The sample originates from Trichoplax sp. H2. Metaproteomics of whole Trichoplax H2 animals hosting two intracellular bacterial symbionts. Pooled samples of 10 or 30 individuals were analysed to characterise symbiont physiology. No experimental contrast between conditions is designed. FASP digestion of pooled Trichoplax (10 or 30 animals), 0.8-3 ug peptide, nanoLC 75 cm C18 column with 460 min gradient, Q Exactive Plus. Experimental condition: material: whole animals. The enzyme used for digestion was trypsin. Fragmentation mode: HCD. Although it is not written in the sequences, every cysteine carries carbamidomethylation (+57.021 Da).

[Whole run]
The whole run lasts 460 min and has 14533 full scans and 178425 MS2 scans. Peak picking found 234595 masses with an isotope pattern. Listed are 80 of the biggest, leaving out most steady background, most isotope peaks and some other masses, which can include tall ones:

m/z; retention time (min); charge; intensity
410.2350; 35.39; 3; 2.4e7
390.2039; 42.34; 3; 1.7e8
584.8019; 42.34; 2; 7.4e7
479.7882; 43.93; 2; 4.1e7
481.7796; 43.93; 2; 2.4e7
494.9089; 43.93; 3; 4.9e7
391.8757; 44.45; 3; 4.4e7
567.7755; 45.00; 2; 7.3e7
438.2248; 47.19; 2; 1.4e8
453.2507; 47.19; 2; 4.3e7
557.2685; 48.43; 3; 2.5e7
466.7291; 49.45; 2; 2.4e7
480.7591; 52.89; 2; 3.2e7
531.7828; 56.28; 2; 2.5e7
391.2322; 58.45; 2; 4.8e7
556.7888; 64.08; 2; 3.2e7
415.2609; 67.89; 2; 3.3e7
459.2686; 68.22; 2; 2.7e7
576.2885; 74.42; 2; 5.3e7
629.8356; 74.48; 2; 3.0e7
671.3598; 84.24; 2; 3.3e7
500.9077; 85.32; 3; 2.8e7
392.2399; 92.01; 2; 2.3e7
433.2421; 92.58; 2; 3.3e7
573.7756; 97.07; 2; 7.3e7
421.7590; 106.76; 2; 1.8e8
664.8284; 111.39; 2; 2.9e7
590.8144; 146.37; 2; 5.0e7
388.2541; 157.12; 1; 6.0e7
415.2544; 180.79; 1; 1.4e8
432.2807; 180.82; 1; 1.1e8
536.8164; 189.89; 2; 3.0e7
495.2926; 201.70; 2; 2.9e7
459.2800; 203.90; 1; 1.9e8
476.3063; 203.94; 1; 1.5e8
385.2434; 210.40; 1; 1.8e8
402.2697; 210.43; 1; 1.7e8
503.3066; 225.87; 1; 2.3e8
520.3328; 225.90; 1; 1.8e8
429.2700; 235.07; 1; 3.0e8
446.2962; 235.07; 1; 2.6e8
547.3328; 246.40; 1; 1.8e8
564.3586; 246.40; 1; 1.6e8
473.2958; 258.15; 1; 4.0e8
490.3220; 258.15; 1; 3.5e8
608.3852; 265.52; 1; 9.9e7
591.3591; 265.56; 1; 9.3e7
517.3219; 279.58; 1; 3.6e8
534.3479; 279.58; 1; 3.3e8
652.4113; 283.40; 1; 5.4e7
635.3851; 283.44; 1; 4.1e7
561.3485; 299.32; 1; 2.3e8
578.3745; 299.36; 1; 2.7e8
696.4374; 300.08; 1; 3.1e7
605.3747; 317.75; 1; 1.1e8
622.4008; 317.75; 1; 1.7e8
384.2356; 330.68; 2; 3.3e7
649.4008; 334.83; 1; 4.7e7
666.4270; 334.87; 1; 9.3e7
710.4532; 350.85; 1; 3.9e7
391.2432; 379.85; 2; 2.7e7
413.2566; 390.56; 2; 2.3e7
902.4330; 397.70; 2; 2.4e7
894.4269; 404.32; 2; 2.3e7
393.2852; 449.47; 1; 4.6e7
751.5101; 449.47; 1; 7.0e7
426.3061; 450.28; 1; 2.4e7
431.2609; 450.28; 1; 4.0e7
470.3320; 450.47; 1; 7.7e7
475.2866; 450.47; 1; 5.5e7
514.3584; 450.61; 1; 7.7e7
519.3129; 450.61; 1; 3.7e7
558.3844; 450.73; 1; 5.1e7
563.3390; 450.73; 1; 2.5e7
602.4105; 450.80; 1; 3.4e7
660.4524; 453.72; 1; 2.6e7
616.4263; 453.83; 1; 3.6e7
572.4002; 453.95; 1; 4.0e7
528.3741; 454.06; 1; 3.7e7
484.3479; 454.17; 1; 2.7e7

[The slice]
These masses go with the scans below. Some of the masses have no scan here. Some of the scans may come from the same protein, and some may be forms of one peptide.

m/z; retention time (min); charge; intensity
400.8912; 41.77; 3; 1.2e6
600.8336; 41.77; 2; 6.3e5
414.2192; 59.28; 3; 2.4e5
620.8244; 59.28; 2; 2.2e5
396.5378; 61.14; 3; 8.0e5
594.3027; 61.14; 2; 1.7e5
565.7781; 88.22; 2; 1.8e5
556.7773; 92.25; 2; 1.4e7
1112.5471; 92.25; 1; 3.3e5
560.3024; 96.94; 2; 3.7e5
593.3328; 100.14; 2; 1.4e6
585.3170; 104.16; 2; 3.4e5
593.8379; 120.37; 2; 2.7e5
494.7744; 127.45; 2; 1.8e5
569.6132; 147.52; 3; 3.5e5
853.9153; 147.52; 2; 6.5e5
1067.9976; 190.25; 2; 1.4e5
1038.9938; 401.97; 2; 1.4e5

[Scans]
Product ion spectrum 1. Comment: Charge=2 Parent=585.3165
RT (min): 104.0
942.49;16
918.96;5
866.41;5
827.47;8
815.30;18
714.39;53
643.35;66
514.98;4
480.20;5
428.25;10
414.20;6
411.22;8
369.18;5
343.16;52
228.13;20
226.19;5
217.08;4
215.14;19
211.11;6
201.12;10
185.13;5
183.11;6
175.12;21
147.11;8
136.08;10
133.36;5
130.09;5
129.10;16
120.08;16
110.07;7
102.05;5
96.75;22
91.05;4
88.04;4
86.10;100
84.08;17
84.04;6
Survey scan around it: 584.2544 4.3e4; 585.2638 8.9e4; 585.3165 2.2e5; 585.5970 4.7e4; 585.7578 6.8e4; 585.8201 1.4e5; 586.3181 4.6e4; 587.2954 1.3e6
What it could be:
1. LNDIAPVSANR (confidence 0.99)
Peaks accounted for:
86.10 immonium L/I
643.35 y6+
714.39 y7+
343.16 b3+
175.12 y1+
228.13 b2+
942.49 y9+
827.47 y8+
414.20 int. NDIA
211.11 b2-NH3+
185.13 int. IA
88.04 immonium D

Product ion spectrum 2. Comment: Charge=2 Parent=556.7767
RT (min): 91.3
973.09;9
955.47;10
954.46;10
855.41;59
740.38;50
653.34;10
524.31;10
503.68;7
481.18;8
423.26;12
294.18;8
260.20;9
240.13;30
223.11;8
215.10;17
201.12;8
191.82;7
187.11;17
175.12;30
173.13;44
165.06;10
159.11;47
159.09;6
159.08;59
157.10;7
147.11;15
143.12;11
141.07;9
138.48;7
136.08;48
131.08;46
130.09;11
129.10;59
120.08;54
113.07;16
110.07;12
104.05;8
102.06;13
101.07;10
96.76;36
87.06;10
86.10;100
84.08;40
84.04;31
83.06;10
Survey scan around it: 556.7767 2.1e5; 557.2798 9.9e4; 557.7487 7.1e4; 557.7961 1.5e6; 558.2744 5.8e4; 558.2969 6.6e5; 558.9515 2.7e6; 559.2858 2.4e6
What it could be:
1. ASVDSETYLK (confidence 0.99)
Peaks accounted for:
86.10 immonium L/I
855.41 y7+
129.10 y1-H2O+
159.08 b2+
740.38 y6+
136.08 immonium Y
159.11 int. SV-CO
131.08 a2+
84.08 immonium K-NH3
84.04 immonium E-H2O
240.13 b3-H2O+
215.10 int. VD
187.11 int. SV
147.11 y1+
102.06 immonium E
423.26 y3+
130.09 y1-NH3+
524.31 y4+
653.34 y5+
141.07 b2-H2O+
260.20 y2+

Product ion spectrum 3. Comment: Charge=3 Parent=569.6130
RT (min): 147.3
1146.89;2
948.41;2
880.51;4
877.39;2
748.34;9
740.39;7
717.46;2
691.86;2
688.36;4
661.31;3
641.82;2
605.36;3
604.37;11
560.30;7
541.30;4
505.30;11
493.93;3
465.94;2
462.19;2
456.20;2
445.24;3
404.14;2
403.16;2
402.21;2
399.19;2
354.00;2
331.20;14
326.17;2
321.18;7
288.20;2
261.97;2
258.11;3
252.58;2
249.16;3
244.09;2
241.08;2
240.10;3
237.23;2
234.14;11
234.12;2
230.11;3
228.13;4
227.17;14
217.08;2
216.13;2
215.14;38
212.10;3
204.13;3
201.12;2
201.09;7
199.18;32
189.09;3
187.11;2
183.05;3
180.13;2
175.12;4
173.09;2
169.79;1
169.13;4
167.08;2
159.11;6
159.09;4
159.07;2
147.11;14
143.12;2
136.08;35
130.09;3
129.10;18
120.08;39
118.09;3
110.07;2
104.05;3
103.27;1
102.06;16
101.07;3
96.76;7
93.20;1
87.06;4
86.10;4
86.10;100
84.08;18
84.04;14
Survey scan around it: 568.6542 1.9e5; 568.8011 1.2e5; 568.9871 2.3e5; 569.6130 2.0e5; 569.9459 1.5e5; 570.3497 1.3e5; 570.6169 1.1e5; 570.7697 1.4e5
What it could be:
1. IIAENFAAESTDNPSK (confidence 0.99)
Peaks accounted for:
86.10 immonium L/I
120.08 immonium F
199.18 a2+
129.10 y1-H2O+
84.08 immonium K-NH3
102.06 immonium E
227.17 b2+
147.11 y1+
84.04 immonium E-H2O
331.20 y3+
234.14 y2+
748.34 y7+
201.09 int. AE
87.06 immonium N
688.36 b6+
541.30 b5+
661.31 y6+
130.09 y1-NH3+
189.09 int. ST
445.24 y4+
212.10 int. NP
217.08 int. ES
877.39 y8+
216.13 y2-H2O+
244.09 int. EN
462.19 int. AENF
173.09 int. AE-CO

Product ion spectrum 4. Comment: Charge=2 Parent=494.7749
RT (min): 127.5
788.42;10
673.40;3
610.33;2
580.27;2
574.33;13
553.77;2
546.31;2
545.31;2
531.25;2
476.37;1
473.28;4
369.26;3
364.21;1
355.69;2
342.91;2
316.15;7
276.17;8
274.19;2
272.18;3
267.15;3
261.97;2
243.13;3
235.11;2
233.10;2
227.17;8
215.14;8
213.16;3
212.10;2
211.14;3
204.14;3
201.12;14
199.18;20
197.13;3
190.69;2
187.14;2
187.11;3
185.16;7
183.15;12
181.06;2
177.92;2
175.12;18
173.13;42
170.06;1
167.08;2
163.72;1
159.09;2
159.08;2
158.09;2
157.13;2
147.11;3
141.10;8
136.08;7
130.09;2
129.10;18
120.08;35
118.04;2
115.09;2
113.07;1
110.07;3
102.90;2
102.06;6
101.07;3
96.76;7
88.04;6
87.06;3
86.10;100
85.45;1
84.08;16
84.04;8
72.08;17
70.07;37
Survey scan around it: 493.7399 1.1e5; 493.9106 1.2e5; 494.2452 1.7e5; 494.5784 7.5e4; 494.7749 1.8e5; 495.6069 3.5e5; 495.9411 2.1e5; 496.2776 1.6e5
What it could be:
1. SLDVTANIR (confidence 0.98)
Peaks accounted for:
86.10 immonium L/I
173.13 a2+
175.12 y1+
72.08 immonium V
201.12 b2+
574.33 y5+
788.42 y7+
316.15 b3+
88.04 immonium D
473.28 y4+
87.06 immonium N
673.40 y6+
158.09 y1-NH3+

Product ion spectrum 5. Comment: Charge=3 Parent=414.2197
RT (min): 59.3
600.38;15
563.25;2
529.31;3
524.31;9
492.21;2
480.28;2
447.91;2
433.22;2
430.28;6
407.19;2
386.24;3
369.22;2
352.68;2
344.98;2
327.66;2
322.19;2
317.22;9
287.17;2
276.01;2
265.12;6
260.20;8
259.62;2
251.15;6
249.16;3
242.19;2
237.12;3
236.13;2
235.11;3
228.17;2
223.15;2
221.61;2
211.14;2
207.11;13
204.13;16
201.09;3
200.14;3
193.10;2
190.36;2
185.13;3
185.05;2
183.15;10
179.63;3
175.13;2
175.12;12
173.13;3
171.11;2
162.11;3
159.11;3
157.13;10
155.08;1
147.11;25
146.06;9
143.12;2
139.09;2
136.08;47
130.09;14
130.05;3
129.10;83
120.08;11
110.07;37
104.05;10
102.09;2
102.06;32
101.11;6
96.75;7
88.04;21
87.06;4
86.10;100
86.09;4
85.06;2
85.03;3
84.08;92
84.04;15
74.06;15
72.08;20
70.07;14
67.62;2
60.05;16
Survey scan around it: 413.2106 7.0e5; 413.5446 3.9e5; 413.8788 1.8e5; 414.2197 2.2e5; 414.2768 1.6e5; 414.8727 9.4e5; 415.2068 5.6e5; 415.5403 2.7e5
Against scan 2, this peptide measures about 128.10 Da heavier. The peaks in common include scan 2's y1+, y2+ and y4+. Moved by the same mass: scan 2's b2+ to 287.17 (b3+ here).
What it could be:
1. KASVDSETYLK (confidence 0.90)
Peaks accounted for:
86.10 immonium L/I
84.08 immonium K-NH3
129.10 y1-H2O+
136.08 immonium Y
102.06 immonium E
147.11 y1+
88.04 immonium D
72.08 immonium V
60.05 immonium S
84.04 immonium E-H2O
74.06 y1++
130.09 y1-NH3+
524.31 y4+
260.20 y2+
101.11 a1+
200.14 b2+
386.24 b4+
242.19 y2-H2O+
287.17 b3+
369.22 b4-NH3+
Apparently also in the isolation window: M[Oxidation]KDTAEAYLGK, charge 3, m/z 414.87; its peaks: y2+ 204.13, y3+ 317.22, y4+ 480.28, b4+ 492.21, b5+ 563.25

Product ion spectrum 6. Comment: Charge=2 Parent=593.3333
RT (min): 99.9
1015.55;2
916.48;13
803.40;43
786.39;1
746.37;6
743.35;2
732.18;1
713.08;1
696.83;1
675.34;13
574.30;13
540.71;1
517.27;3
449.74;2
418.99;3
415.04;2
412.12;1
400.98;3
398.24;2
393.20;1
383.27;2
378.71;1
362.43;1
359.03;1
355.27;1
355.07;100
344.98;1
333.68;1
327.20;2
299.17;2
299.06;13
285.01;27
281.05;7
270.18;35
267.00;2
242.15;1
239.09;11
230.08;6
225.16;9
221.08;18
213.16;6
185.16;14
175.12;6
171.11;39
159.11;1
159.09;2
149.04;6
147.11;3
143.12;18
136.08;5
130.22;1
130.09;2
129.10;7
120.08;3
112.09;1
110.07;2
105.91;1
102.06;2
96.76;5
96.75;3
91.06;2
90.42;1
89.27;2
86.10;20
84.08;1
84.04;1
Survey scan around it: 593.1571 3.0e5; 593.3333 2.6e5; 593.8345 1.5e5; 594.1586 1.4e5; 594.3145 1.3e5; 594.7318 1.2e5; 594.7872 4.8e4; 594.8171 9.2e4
What it could be:
1. AVVIGATGPTGSR (confidence 0.99)
Peaks accounted for:
803.40 y9+
171.11 b2+
270.18 b3+
86.10 immonium L/I
143.12 a2+
185.16 int. VI-CO
574.30 y6+
916.48 y10+
675.34 y7+
213.16 int. VI
175.12 y1+
517.27 y5+
1015.55 y11+
449.74 y10-H2O++
383.27 b4+
112.09 immonium R-NH3
355.27 a4+
242.15 int. IGA
393.20 y9-H2O++

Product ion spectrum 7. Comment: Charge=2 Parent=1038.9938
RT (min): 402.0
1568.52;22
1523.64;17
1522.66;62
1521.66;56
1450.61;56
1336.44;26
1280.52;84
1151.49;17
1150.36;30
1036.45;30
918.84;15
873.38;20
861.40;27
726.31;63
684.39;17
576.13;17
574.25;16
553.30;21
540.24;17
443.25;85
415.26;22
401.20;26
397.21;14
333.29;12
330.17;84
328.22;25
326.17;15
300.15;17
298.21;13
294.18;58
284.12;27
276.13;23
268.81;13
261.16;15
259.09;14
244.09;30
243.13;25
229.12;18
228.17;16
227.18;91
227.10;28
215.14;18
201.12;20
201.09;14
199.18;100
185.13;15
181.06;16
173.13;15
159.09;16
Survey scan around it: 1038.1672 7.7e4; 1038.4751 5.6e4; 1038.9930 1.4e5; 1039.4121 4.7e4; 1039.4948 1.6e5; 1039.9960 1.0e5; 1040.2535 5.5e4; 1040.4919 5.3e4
What it could be:
1. ILTDIAGIEDYFGEMDFK (confidence 0.99)
Peaks accounted for:
199.18 a2+
227.18 b2+
443.25 b4+
1280.52 y10+
330.17 int. LTD
726.31 y6+
1522.66 y13+ isotope
294.18 y2+
1450.61 y12+
1521.66 y13+
1036.45 y8+
401.20 int. TDIA
243.13 int. IE
328.22 b3+
415.26 a4+
873.38 y7+
201.12 int. DI-CO
215.14 int. LT
229.12 int. DI
684.39 b7+
300.15 int. DIA
540.24 y4+
185.13 int. IA

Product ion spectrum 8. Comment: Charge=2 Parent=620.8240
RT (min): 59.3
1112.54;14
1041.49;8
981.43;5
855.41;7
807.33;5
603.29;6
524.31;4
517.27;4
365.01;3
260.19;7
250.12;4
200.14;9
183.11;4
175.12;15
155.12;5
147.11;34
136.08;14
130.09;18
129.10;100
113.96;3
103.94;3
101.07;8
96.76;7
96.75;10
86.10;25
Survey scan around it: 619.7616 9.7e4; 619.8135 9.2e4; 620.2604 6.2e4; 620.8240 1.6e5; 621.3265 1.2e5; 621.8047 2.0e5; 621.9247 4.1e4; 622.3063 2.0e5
Same neutral mass as scan 5, in a different charge state and at about the same time. Shared peaks include that scan's b2+, y1+, y2+ and y4+.
What it could be:
1. KASVDSETYLK (confidence 0.99)
Peaks accounted for:
129.10 y1-H2O+
147.11 y1+
86.10 immonium L/I
130.09 y1-NH3+
136.08 immonium Y
1112.54 y10+
200.14 b2+
1041.49 y9+
855.41 y7+
260.19 y2+
981.43 b9+
524.31 y4+
183.11 b2-NH3+

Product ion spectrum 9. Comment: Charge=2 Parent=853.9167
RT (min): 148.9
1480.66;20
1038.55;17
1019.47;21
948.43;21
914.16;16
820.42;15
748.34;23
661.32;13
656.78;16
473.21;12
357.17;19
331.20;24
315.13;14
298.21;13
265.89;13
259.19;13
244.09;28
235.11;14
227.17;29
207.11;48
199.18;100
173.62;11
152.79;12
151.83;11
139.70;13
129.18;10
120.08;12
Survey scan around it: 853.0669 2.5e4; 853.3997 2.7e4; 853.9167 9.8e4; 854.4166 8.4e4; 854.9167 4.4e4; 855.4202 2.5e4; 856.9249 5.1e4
The same neutral mass as scan 3, at another charge, but 2 min later. Shared peaks include that scan's b2+, y3+, y6+ and y7+.
What it could be:
1. IIAENFAAESTDNPSK (confidence 0.90)
Peaks accounted for:
199.18 a2+
227.17 b2+
244.09 int. EN
331.20 y3+
748.34 y7+
948.43 y9+
1019.47 y10+
1480.66 y14+
315.13 int. AEN
298.21 b3+
661.32 y6+
120.08 immonium F

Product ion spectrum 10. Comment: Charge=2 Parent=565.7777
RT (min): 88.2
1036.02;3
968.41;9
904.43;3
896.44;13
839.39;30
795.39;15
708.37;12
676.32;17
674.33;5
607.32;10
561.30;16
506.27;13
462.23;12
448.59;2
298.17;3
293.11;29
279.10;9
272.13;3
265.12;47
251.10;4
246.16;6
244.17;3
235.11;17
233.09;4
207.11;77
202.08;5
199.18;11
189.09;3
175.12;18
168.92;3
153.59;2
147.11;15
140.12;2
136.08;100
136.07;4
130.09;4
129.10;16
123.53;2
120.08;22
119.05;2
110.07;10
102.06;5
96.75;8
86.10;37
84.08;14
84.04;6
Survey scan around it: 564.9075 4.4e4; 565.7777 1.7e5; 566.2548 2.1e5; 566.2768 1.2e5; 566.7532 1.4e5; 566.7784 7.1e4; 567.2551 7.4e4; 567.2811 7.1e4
What it could be:
1. SFTSTTPAYR (confidence 0.99)
Peaks accounted for:
136.08 immonium Y
207.11 a2+
120.08 immonium F
175.12 y1+
235.11 b2+
795.39 y7+
506.27 y4+
896.44 y8+
708.37 y6+
607.32 y5+
189.09 int. TS
Apparently also in the isolation window: YEYDVSEAR, charge 2, m/z 566.25; its peaks: y2+ 246.16, b2+ 293.11, y4+ 462.23, y5+ 561.30, y6+ 676.32, y7+ 839.39

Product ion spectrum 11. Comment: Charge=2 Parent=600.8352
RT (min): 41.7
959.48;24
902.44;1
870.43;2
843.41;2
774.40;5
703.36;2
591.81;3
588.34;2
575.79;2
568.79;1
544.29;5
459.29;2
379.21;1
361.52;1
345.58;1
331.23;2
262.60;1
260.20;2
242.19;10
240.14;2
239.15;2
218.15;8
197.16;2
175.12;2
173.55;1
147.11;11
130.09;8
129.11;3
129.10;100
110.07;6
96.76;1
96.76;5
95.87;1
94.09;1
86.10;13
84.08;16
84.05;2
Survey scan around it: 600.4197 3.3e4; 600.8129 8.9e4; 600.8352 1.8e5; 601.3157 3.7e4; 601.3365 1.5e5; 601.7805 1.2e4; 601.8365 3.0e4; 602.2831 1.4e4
What it could be:
1. LKGQADEQIAK (confidence 0.99)
Peaks accounted for:
129.10 y1-H2O+
959.48 y9+
84.08 immonium K-NH3
86.10 immonium L/I
147.11 y1+
242.19 b2+
218.15 y2+
130.09 y1-NH3+
774.40 y7+
544.29 y10++
84.05 immonium E-H2O
870.43 b8+
331.23 y3+
588.34 y5+
459.29 y4+
703.36 y6+
902.44 y8+

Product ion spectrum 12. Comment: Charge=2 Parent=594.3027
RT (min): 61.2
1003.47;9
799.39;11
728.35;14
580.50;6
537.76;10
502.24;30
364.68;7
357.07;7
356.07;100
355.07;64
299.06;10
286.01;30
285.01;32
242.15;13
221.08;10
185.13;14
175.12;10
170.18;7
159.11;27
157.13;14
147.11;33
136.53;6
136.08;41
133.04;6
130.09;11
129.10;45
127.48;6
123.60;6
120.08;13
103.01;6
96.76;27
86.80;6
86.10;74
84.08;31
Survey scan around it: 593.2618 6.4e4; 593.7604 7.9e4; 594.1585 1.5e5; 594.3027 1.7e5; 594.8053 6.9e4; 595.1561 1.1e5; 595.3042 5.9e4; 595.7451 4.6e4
What it could be:
1. LAGFAHQCGVK (confidence 0.99)
Peaks accounted for:
86.10 immonium L/I
129.10 y1-H2O+
147.11 y1+
84.08 immonium K-NH3
502.24 y9++
157.13 a2+
185.13 b2+
728.35 y6+
120.08 immonium F
242.15 b3+
130.09 y1-NH3+
799.39 y7+
537.76 y10++
1003.47 y9+
364.68 y6++
133.04 immonium C(cam)

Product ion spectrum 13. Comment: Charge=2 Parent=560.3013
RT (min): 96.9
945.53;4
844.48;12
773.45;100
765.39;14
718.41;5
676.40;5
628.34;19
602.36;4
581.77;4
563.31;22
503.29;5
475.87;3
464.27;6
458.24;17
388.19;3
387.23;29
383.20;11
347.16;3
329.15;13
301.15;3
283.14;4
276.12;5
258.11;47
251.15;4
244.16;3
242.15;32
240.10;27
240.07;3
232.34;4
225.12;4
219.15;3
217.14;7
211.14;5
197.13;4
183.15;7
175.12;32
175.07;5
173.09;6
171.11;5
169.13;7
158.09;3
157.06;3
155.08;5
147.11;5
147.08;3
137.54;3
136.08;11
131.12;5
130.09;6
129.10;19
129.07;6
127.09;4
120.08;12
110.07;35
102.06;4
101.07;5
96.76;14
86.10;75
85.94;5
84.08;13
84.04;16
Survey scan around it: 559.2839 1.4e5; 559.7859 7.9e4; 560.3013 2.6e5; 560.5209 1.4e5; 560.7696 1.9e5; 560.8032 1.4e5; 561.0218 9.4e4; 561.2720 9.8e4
What it could be:
1. SSTAPLSSTLR (confidence 0.99)
Peaks accounted for:
773.45 y7+
86.10 immonium L/I
258.11 b3-H2O+
175.12 y1+
387.23 y7++
563.31 y5+
329.15 b4-H2O+
844.48 y8+
183.15 int. PL-CO
173.09 int. TA
464.27 y9-H2O++
676.40 y6+
276.12 b3+
175.07 b2+
155.08 int. TA-H2O
211.14 int. PL
945.53 y9+
157.06 b2-H2O+
158.09 y1-NH3+
147.08 a2+
347.16 b4+

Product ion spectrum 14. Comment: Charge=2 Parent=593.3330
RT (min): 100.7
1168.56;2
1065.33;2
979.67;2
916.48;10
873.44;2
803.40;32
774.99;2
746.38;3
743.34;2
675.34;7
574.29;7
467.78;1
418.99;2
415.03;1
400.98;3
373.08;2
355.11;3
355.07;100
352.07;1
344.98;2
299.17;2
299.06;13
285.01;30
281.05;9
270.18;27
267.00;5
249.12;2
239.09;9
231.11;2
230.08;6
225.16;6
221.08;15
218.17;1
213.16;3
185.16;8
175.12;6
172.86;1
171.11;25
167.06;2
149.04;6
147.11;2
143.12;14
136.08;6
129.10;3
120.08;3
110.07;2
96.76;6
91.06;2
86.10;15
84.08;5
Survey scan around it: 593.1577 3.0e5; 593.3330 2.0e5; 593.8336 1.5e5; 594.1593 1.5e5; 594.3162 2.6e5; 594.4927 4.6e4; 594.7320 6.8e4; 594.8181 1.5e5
The same precursor as scan 6. Shared peaks include that scan's b2+, b3+, y1+, y6+, y7+, y9+ and y10+.
What it could be:
1. AVVIGATGPTGSR (confidence 0.99)
Peaks accounted for:
803.40 y9+
270.18 b3+
171.11 b2+
86.10 immonium L/I
143.12 a2+
916.48 y10+
574.29 y6+
675.34 y7+
175.12 y1+
746.38 y8+

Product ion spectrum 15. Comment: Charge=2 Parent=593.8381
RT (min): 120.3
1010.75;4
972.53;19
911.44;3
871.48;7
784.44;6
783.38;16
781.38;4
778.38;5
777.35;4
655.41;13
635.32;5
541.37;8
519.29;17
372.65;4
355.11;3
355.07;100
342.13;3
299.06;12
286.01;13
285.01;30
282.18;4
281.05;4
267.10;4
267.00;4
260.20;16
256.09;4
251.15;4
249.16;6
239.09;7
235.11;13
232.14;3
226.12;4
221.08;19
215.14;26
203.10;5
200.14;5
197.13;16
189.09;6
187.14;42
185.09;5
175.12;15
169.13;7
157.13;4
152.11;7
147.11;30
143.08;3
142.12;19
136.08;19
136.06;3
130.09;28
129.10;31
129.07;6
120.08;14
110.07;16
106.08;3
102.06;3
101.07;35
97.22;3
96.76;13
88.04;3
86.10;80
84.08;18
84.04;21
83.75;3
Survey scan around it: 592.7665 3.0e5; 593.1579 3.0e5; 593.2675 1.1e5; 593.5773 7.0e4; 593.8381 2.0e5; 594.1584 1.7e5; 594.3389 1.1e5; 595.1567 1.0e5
What it could be:
1. LTTSENPAILK (confidence 0.99)
Peaks accounted for:
86.10 immonium L/I
187.14 a2+
129.10 y1-H2O+
147.11 y1+
130.09 y1-NH3+
215.14 b2+
84.04 immonium E-H2O
972.53 y9+
84.08 immonium K-NH3
197.13 b2-H2O+
260.20 y2+
655.41 y6+
541.37 y5+
871.48 y8+
784.44 y7+
282.18 int. PAI
102.06 immonium E

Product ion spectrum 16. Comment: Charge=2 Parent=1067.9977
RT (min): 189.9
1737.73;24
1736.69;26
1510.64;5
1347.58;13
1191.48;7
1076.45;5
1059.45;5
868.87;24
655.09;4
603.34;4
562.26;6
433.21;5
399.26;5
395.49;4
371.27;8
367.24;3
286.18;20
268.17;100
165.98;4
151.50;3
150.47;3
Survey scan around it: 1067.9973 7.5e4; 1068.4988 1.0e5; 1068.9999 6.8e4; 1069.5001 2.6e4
What it could be:
1. ATLLPEYGVDQEQEENSGR (confidence 0.90)
Peaks accounted for:
268.17 b3-H2O+
868.87 y15++
286.18 b3+
1347.58 y12+
371.27 a4+
1191.48 y10+
562.26 y5+
1076.45 y9+
1510.64 y13+
399.26 b4+
433.21 y4+

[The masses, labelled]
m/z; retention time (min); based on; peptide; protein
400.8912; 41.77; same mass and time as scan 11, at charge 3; LKGQADEQIAK; Protein HTATIP2 (B3RV44)
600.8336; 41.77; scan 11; LKGQADEQIAK; Protein HTATIP2 (B3RV44)
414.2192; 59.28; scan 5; KASVDSETYLK; Protein HTATIP2 (B3RV44)
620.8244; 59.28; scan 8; KASVDSETYLK; Protein HTATIP2 (B3RV44)
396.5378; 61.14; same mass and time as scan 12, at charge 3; LAGFAHQCGVK; Protein HTATIP2 (B3RV44)
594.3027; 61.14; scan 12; LAGFAHQCGVK; Protein HTATIP2 (B3RV44)
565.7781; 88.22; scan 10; SFTSTTPAYR; Spermatogenesis-associated protein 6 N-terminal domain-containing protein (B3S4S0)
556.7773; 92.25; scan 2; ASVDSETYLK; Protein HTATIP2 (B3RV44)
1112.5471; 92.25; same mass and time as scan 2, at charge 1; ASVDSETYLK; Protein HTATIP2 (B3RV44)
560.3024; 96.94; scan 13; SSTAPLSSTLR; Spermatogenesis-associated protein 6 N-terminal domain-containing protein (B3S4S0)
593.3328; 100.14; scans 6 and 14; AVVIGATGPTGSR; Protein HTATIP2 (B3RV44)
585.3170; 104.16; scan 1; LNDIAPVSANR; Prolyl 4-hydroxylase alpha subunit Fe(2+) 2OG dioxygenase domain-containing protein (B3RZK5)
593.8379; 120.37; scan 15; LTTSENPAILK; Prolyl 4-hydroxylase alpha subunit Fe(2+) 2OG dioxygenase domain-containing protein (B3RZK5)
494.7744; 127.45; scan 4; SLDVTANIR; Spermatogenesis-associated protein 6 N-terminal domain-containing protein (B3S4S0)
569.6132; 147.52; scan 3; IIAENFAAESTDNPSK; Protein HTATIP2 (B3RV44)
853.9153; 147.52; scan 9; IIAENFAAESTDNPSK; Protein HTATIP2 (B3RV44)
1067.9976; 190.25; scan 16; ATLLPEYGVDQEQEENSGR; Protein HTATIP2 (B3RV44)
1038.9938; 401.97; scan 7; ILTDIAGIEDYFGEMDFK; polyribonucleotide nucleotidyltransferase (B3S0I5)

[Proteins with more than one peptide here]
- Scans 1 and 15: 2 peptides of Prolyl 4-hydroxylase alpha subunit Fe(2+) 2OG dioxygenase domain-containing protein (TRIADDRAFT_57489, B3RZK5, Trichoplax adhaerens). These scans cover residues 257-267 and 556-566 of its 612 residues.
- Scans 2, 3, 5, 6, 8, 9, 11, 12, 14 and 16: 7 peptides of Protein HTATIP2 (TRIADDRAFT_55521, B3RV44, Trichoplax adhaerens). These scans cover residues 8-20, 42-60, 94-104, 113-123, 144-154 and 199-214 of its 233 residues.
- Scans 4, 10 and 13: 3 peptides of Spermatogenesis-associated protein 6 N-terminal domain-containing protein (TRIADDRAFT_59323, B3S4S0, Trichoplax adhaerens). These scans cover residues 5-13, 194-204 and 238-247 of its 402 residues.